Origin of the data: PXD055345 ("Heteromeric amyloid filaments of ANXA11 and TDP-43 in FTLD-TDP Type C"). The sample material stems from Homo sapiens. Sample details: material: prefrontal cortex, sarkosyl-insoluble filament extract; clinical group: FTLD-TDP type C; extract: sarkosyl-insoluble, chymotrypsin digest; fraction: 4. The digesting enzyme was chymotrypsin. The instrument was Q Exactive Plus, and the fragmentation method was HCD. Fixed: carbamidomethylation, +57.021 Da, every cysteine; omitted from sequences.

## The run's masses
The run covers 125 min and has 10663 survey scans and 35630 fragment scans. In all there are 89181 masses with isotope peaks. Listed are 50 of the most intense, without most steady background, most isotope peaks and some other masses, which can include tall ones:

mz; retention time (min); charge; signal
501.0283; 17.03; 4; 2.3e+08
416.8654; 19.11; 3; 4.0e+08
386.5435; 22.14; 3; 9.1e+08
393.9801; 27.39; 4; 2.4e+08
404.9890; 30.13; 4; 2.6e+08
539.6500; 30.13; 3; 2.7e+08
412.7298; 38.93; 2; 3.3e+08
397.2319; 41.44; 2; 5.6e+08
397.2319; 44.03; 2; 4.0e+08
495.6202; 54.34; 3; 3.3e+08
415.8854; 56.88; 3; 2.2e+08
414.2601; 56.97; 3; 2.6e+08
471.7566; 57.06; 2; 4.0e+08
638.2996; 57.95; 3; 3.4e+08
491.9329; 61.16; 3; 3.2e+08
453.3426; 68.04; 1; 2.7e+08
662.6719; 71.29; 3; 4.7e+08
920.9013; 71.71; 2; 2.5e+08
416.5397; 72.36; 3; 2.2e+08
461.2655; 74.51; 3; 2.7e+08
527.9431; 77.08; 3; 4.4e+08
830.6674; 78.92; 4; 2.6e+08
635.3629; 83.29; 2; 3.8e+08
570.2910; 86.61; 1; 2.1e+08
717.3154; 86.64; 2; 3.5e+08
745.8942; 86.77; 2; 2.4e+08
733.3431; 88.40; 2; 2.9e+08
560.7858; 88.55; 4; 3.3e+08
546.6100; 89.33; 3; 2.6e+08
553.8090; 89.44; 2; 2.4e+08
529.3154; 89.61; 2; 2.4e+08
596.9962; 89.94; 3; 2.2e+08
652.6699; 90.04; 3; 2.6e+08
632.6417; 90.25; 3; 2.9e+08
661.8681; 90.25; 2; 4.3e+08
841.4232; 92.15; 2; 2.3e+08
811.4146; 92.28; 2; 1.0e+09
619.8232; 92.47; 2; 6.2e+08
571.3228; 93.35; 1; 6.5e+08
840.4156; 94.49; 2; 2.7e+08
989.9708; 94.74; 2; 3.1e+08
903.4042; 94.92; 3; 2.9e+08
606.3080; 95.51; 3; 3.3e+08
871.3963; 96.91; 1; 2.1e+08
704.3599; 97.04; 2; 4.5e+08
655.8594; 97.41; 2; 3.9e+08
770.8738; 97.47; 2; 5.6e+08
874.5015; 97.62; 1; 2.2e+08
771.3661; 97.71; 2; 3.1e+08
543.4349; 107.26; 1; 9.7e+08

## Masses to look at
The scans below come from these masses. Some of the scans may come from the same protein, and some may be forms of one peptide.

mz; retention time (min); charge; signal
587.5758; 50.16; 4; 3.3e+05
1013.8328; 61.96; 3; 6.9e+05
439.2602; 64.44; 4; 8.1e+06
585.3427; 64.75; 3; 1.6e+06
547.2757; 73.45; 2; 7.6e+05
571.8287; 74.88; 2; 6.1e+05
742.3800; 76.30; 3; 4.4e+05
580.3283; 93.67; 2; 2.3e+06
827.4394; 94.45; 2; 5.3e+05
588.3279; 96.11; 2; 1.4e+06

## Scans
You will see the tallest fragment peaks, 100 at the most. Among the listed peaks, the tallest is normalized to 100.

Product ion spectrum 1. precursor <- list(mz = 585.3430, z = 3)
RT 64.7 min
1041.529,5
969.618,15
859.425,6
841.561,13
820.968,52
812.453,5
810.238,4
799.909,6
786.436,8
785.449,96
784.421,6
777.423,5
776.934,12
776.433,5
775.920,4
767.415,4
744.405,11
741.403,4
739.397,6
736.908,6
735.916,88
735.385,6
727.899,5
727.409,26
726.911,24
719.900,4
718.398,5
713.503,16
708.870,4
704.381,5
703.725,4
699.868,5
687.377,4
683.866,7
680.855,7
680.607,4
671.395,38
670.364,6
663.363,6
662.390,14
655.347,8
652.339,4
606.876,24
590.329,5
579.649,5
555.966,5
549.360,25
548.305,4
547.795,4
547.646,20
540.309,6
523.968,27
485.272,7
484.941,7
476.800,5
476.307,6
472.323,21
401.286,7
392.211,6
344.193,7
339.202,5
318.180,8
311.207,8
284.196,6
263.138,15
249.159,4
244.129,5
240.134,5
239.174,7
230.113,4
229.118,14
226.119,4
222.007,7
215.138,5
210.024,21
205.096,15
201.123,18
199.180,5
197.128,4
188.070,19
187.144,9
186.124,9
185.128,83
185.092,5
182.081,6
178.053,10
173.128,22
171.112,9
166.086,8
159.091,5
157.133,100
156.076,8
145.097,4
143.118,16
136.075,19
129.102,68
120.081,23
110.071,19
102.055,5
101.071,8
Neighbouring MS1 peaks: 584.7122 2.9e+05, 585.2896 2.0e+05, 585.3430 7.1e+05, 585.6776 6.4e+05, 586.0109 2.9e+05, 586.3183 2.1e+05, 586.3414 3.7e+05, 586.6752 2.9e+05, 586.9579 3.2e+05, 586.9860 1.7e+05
Leading candidate: LAVEEDKQQKIARLL [0.99]
Identified fragments: 401.29 y3, 472.32 y4, 713.50 y6, 841.56 y7, 969.62 y8, 549.36 y9^2, 606.88 y10^2, 671.40 y11^2, 735.92 y12^2, 785.45 y13^2, 523.97 y13^3, 820.97 y14^2, 547.65 y14^3, 185.13 b2, 284.20 b3, 476.80 y8-NH3^2, 662.39 y11-H2O^2, 726.91 y12-H2O^2, 727.41 y12-NH3^2, 776.93 y13-NH3^2, 812.45 y14-NH3^2, 157.13 a2, 143.12 internal AV-CO, 171.11 internal AV, 201.12 internal VE-CO, 229.12 internal VE, 244.13 internal DK, 101.07 immonium Q, 102.06 immonium E

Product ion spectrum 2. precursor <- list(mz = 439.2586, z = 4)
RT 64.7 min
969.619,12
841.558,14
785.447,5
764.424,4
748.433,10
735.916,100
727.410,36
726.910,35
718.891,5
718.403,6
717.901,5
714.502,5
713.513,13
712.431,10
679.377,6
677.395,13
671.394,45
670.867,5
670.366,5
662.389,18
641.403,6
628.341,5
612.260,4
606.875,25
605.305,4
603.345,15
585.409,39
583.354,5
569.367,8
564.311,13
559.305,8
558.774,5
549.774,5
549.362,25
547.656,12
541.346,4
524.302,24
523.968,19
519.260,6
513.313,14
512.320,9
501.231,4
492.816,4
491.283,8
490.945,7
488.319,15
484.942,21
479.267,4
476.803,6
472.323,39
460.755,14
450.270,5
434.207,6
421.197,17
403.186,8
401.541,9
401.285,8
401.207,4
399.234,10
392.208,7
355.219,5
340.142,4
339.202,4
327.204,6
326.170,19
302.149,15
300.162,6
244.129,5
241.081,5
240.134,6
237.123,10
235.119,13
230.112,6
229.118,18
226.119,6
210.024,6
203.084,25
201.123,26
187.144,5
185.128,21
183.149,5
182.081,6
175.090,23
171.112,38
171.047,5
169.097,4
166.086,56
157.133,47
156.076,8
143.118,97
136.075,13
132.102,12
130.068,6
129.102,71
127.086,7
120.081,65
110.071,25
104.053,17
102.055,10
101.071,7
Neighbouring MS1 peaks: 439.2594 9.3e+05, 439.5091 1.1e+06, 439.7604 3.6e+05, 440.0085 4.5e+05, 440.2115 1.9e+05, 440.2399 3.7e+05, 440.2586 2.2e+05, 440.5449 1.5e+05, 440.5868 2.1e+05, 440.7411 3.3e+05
The same neutral mass as scan 1, in a different charge state and at about the same time. The peaks in common include that scan's y8, y9^2, y10^2, y11^2, y12^2, y13^2, y13^3 and y14^3.
Leading candidate: LAVEEDKQQKIARLL [0.99]
Identified fragments: 132.10 y1, 401.29 y3, 472.32 y4, 585.41 y5, 713.51 y6, 841.56 y7, 969.62 y8, 549.36 y9^2, 606.88 y10^2, 671.39 y11^2, 735.92 y12^2, 490.95 y12^3, 785.45 y13^2, 523.97 y13^3, 547.66 y14^3, 185.13 b2, 476.80 y8-NH3^2, 662.39 y11-H2O^2, 726.91 y12-H2O^2, 727.41 y12-NH3^2, 157.13 a2, 501.23 internal EDKQ, 513.31 internal KQQK, 101.07 immonium Q, 102.06 immonium E, 491.28 y12^3 isotope, 524.30 y13^3 isotope

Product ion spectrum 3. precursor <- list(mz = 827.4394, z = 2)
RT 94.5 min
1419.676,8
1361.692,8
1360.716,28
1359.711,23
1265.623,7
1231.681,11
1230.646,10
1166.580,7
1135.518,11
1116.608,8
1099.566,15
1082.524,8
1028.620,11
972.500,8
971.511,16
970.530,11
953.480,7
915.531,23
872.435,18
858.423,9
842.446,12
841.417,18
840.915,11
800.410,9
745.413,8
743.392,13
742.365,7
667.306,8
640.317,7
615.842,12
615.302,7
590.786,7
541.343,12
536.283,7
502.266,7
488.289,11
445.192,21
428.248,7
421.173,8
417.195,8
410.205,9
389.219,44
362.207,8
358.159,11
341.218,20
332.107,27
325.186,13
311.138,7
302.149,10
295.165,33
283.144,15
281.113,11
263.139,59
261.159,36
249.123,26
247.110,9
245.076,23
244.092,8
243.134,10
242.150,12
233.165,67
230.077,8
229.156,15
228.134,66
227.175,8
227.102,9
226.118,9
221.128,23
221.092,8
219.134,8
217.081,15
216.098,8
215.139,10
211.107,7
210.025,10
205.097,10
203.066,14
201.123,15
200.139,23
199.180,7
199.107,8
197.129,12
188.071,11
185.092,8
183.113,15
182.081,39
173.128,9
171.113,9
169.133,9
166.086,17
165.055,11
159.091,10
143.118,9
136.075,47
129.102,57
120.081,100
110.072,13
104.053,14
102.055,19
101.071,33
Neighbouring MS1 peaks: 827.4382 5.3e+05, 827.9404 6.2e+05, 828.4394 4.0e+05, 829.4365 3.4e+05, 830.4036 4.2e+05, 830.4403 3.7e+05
Leading candidate: FLQVKEGILSDEIY [0.99]
Identified fragments: 182.08 y1, 295.17 y2, 1166.58 y10, 261.16 b2, 389.22 b3, 488.29 b4, 745.41 b6, 915.53 b8, 1028.62 b9, 615.84 b11^2, 1359.71 b12, 233.17 a2, 332.11 internal SDE, 341.22 internal LQV, 358.16 internal DEI, 428.25 internal KEGI, 445.19 internal LSDE, 101.07 immonium Q, 102.06 immonium E, 120.08 immonium F, 136.08 immonium Y, 1360.72 b12 isotope

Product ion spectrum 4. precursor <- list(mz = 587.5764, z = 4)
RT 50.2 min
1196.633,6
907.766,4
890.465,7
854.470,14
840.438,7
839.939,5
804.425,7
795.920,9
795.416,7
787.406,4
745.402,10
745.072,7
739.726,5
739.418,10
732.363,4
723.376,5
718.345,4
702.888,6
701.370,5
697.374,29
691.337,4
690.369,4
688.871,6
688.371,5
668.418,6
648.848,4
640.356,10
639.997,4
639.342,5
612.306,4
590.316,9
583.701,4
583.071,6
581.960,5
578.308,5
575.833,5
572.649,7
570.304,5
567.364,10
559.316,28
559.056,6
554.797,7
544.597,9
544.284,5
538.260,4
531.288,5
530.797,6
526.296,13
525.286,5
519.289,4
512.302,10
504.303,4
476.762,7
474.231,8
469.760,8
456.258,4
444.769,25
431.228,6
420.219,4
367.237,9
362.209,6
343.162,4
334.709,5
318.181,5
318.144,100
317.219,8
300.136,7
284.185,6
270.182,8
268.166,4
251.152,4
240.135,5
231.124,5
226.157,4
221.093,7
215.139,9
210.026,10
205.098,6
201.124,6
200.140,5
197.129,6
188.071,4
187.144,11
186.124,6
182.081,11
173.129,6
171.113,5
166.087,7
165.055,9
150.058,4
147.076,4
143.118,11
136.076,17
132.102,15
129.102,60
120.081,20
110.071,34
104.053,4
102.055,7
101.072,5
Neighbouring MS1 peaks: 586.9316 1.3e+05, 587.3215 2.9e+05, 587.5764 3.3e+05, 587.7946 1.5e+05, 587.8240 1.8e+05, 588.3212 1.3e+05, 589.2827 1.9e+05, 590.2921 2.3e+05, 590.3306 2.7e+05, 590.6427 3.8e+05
Leading candidate: ITAKKDGTHVVENVDATHIGKL with an M+1 precursor [0.99]
Identified fragments: 132.10 y1, 317.22 y3, 567.36 y5, 284.19 y5^2, 668.42 y6, 334.71 y6^2, 854.47 y8, 1196.63 y11, 745.07 y21^3, 559.06 y21^4, 215.14 b2, 476.76 b9^2, 318.18 b9^3, 526.30 b10^2, 575.83 b11^2, 640.36 b12^2, 697.37 b13^2, 804.43 b15^2, 839.94 b16^2, 890.47 b17^2, 525.29 y10-H2O^2, 639.34 y12-H2O^2, 197.13 b2-H2O, 268.17 b3-H2O, 688.37 b13-H2O^2, 688.87 b13-NH3^2, 795.42 b15-H2O^2, 795.92 b15-NH3^2, 187.14 a2, 583.07 precursor-NH3^4, 343.16 internal VEN, 102.06 immonium E, 110.07 immonium H, 745.40 y21^3 isotope, 840.44 b16^2 isotope

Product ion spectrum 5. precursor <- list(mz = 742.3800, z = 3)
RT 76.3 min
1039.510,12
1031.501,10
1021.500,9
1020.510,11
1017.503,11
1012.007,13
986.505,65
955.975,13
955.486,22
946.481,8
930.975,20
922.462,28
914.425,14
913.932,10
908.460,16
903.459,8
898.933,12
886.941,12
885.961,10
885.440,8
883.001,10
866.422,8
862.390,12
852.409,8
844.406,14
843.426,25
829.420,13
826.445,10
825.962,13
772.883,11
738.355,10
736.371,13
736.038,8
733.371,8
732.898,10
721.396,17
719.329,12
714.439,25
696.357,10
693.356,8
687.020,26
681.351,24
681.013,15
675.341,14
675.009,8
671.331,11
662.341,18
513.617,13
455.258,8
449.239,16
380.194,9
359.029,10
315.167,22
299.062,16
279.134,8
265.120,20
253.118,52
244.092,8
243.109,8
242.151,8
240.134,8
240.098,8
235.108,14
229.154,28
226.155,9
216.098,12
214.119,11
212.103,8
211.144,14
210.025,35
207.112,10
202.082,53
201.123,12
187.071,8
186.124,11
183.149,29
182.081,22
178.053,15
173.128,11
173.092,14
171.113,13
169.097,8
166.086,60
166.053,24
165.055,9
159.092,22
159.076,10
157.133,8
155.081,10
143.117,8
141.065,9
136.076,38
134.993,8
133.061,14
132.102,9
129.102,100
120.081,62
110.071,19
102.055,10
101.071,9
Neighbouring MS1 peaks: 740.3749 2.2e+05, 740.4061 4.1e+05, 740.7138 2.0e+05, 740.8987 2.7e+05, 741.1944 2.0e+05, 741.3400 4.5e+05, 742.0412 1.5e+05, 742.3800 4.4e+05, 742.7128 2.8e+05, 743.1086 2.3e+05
Leading candidate: SNLISLGTDRRLDEDSAKSF with an M+1 precursor [0.99]
Identified fragments: 166.09 y1, 253.12 y2, 662.34 y11^2, 898.93 y16^2, 955.49 y17^2, 202.08 b2, 315.17 b3, 721.40 b13^2, 843.43 b15^2, 886.94 b16^2, 922.46 b17^2, 986.51 b18^2, 235.11 y2-H2O, 946.48 y17-H2O^2, 913.93 b17-NH3^2, 1021.50 b19-NH3^2, 736.04 precursor-H2O^3, 736.37 precursor-NH3^3, 102.06 immonium E, 120.08 immonium F

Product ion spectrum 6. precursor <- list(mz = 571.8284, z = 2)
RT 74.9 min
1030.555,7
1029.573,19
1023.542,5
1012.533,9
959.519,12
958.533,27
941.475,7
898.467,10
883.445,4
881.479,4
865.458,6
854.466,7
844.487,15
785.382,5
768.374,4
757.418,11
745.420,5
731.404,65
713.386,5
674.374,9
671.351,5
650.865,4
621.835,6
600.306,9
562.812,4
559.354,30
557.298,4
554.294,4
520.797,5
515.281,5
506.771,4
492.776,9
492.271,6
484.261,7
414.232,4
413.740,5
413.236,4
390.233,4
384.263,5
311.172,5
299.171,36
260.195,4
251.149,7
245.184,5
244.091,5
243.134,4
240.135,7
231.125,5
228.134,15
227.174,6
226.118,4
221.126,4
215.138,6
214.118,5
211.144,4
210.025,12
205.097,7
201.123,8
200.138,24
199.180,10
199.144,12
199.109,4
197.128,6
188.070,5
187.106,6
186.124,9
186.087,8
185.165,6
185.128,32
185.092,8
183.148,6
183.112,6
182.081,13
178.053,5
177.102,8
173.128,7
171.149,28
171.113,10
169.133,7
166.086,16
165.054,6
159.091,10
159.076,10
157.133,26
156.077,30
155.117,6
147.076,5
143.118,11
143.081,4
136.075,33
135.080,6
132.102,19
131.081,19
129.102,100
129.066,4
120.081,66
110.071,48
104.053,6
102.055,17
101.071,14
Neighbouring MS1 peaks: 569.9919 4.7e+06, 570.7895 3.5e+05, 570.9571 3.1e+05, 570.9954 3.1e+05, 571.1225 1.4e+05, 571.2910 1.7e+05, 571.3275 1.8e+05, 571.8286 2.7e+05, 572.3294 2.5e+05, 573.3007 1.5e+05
Leading candidate: IANLGDSRAIL [0.99]
Identified fragments: 132.10 y1, 245.18 y2, 559.35 y5, 674.37 y6, 731.40 y7, 844.49 y8, 958.53 y9, 1029.57 y10, 515.28 y10^2, 185.13 b2, 299.17 b3, 898.47 b9, 227.17 y2-H2O, 713.39 y7-H2O, 413.74 y8-H2O^2, 414.23 y8-NH3^2, 1012.53 y10-NH3, 506.77 y10-NH3^2, 157.13 a2

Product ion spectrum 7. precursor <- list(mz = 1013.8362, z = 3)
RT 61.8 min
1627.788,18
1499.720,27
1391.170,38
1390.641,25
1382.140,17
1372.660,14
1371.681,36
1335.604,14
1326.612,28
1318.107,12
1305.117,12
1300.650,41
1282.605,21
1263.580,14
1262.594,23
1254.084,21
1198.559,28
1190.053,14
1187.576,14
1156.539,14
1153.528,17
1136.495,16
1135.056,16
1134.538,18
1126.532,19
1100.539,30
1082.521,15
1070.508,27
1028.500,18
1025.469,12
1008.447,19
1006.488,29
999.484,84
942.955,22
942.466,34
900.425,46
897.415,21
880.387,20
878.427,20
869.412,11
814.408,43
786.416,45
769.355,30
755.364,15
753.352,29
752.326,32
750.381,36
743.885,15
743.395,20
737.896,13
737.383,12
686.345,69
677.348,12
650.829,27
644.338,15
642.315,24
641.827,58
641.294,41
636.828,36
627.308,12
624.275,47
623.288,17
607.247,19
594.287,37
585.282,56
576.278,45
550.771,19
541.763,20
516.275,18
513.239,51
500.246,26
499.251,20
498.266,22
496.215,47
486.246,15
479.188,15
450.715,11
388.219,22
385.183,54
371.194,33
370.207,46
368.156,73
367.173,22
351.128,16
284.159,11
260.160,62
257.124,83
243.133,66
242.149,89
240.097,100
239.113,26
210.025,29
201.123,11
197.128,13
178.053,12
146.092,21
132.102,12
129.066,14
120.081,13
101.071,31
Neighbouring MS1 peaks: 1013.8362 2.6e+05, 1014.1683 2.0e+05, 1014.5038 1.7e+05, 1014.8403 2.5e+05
Leading candidate: KTQHEEFVTSLAQQQQQQQQQQQQL [0.99]
Identified fragments: 132.10 y1, 260.16 y2, 388.22 y3, 516.28 y4, 644.34 y5, 1028.50 y8, 753.35 b6, 900.43 b7, 450.72 b7^2, 999.48 b8, 500.25 b8^2, 1100.54 b9, 550.77 b9^2, 1187.58 b10, 594.29 b10^2, 1300.65 b11, 650.83 b11^2, 1371.68 b12, 686.35 b12^2, 1499.72 b13, 750.38 b13^2, 1627.79 b14, 814.41 b14^2, 878.43 b15^2, 942.47 b16^2, 1006.49 b17^2, 1070.51 b18^2, 1134.54 b19^2, 1262.59 b21^2, 242.15 y2-H2O, 243.13 y2-NH3, 370.21 y3-H2O, 371.19 y3-NH3, 498.27 y4-H2O, 499.25 y4-NH3, 627.31 y5-NH3, 755.36 y6-NH3, 1082.52 b9-H2O, 541.76 b9-H2O^2, 585.28 b10-H2O^2, 641.83 b11-H2O^2, 642.32 b11-NH3^2, 677.35 b12-H2O^2, 1190.05 b20-NH3^2, 1254.08 b21-NH3^2, 1318.11 b22-NH3^2, 1382.14 b23-NH3^2, 201.12 internal VT, 257.12 internal QQ, 367.17 internal TQH, 385.18 internal QQQ, 496.22 internal TQHE, 513.24 internal QQQQ, 101.07 immonium Q, 120.08 immonium F

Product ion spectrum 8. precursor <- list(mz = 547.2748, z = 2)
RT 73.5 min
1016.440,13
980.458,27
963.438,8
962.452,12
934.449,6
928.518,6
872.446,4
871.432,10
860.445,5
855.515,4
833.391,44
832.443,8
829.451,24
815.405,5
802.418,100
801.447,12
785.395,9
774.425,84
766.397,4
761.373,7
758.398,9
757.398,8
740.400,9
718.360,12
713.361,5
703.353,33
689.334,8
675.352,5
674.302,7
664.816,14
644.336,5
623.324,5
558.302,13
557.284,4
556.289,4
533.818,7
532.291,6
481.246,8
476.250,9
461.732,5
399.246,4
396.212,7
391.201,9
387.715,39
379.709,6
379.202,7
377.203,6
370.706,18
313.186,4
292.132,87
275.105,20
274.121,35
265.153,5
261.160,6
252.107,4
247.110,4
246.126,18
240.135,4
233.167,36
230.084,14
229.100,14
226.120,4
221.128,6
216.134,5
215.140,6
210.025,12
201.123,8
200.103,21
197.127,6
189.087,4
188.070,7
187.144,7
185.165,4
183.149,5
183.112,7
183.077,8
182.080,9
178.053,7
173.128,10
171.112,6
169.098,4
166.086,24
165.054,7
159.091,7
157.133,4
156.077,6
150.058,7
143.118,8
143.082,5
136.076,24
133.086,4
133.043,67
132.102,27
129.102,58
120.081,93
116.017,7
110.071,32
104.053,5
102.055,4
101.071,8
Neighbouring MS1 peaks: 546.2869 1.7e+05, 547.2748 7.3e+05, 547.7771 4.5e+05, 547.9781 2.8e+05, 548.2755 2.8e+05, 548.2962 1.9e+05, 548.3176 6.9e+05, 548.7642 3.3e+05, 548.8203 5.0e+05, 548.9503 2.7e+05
Leading candidate: LFDRNGVCL [0.99]
Identified fragments: 132.10 y1, 292.13 y2, 391.20 y3, 718.36 y6, 833.39 y7, 980.46 y8, 261.16 b2, 532.29 b4, 703.35 b6, 802.42 b7, 962.45 b8, 274.12 y2-H2O, 963.44 y8-NH3, 785.40 b7-NH3, 233.17 a2, 675.35 a6, 774.43 a7, 934.45 a8, 120.08 immonium F, 133.04 immonium C(cam)

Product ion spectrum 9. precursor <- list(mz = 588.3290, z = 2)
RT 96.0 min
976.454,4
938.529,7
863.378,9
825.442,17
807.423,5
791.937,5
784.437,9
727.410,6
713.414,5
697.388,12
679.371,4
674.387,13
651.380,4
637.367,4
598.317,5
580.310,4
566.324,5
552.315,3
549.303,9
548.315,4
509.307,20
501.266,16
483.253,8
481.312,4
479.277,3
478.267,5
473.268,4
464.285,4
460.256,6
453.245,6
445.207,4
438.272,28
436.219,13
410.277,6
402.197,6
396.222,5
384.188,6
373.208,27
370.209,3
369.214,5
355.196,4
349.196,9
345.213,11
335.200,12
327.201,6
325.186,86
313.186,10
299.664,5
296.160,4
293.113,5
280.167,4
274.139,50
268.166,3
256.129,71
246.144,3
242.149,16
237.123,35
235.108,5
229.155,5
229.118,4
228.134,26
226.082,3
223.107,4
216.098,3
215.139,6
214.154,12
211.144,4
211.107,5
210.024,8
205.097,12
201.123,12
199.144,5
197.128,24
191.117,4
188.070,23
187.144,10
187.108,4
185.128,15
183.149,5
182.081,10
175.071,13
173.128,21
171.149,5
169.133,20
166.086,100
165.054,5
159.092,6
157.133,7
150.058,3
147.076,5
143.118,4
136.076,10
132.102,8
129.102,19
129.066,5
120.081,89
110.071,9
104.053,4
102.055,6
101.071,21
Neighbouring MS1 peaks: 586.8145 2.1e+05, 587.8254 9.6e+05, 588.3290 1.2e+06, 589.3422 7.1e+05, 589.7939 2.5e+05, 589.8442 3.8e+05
Leading candidate: SSVVQPVQLAF with an M+1 precursor [0.99]
Identified fragments: 166.09 y1, 237.12 y2, 478.27 y4, 674.39 y6, 175.07 b2, 274.14 b3, 373.21 b4, 501.27 b5, 598.32 b6, 697.39 b7, 825.44 b8, 938.53 b9, 460.26 y4-H2O, 256.13 b3-H2O, 355.20 b4-H2O, 483.25 b5-H2O, 580.31 b6-H2O, 679.37 b7-H2O, 147.08 a2, 246.14 a3, 345.21 a4, 473.27 a5, 157.13 internal LA-CO, 169.13 internal PV-CO, 171.15 internal VV-CO, 185.13 internal LA, 187.11 internal SV, 197.13 internal PV, 199.14 internal VV, 214.15 internal QL-CO, 228.13 internal VQ, 242.15 internal QL, 313.19 internal QLA, 325.19 internal VQP, 327.20 internal VVQ, 438.27 internal PVQL, 453.25 internal QPVQ, 509.31 internal PVQLA, 101.07 immonium Q, 120.08 immonium F

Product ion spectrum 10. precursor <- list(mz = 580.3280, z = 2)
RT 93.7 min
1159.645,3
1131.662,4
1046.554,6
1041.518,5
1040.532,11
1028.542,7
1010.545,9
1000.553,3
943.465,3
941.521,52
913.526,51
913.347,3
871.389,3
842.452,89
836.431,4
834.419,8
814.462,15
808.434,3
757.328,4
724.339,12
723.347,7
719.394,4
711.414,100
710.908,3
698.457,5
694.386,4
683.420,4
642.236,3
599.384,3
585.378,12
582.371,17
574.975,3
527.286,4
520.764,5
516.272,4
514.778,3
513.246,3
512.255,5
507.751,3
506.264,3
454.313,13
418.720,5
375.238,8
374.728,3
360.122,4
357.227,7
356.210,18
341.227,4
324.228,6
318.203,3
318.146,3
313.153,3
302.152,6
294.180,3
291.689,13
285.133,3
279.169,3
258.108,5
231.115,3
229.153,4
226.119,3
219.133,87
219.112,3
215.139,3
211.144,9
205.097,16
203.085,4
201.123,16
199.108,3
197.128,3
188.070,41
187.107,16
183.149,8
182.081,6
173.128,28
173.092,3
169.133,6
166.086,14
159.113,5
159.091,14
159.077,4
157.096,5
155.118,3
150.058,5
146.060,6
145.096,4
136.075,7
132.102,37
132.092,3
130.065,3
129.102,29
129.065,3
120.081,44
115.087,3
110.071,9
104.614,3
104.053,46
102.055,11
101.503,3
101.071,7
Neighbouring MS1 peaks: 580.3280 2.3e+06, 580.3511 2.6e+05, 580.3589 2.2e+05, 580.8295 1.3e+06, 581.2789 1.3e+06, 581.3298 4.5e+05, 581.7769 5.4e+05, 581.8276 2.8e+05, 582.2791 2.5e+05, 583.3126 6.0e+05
Leading candidate: RLAIQEMVSL [0.98]
Identified fragments: 132.10 y1, 219.13 y2, 318.20 y3, 341.23 b3, 454.31 b4, 582.37 b5, 291.69 b5^2, 711.41 b6, 356.21 b6^2, 842.45 b7, 941.52 b8, 514.78 b9^2, 201.12 y2-H2O, 694.39 b6-NH3, 1010.55 b9-H2O, 506.26 b9-NH3^2, 683.42 a6, 814.46 a7, 913.53 a8, 1159.65 precursor, 159.11 internal VS-CO, 187.11 internal VS, 231.12 internal MV, 258.11 internal QE, 318.15 internal MVS, 101.07 immonium Q, 102.06 immonium E, 104.05 immonium M

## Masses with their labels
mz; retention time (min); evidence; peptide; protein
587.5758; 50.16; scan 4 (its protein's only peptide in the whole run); ITAKKDGTHVVENVDATHIGKL with an M+1 precursor; F13A1 (rests on one peptide)
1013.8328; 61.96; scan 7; KTQHEEFVTSLAQQQQQQQQQQQQL; CHERP
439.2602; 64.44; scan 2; LAVEEDKQQKIARLL; CHERP
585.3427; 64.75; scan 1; LAVEEDKQQKIARLL; CHERP
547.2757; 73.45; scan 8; LFDRNGVCL; TRAPPC1
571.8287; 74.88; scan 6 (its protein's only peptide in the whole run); IANLGDSRAIL; ILKAP (rests on one peptide)
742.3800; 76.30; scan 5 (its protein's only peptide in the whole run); SNLISLGTDRRLDEDSAKSF with an M+1 precursor; PPFIA3 (rests on one peptide)
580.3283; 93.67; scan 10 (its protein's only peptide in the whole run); RLAIQEMVSL; PPFIA3 (or a close relative) (rests on one peptide)
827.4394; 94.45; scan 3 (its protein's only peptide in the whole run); FLQVKEGILSDEIY; EZR (rests on one peptide)
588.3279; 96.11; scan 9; SSVVQPVQLAF with an M+1 precursor; CHERP

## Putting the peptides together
- Scans 1, 2, 7 and 9: 3 peptides of Calcium homeostasis endoplasmic reticulum protein (CHERP, Q8IWX8). These scans cover residues 250-264, 300-310 and 318-342 of its 916 residues.
- Scans 5 and 10: 2 peptides of Liprin-alpha-3 (PPFIA3, O75145). These scans cover residues 895-904 and 1105-1124 of its 1194 residues. 1 of the peptides could also come from a close relative.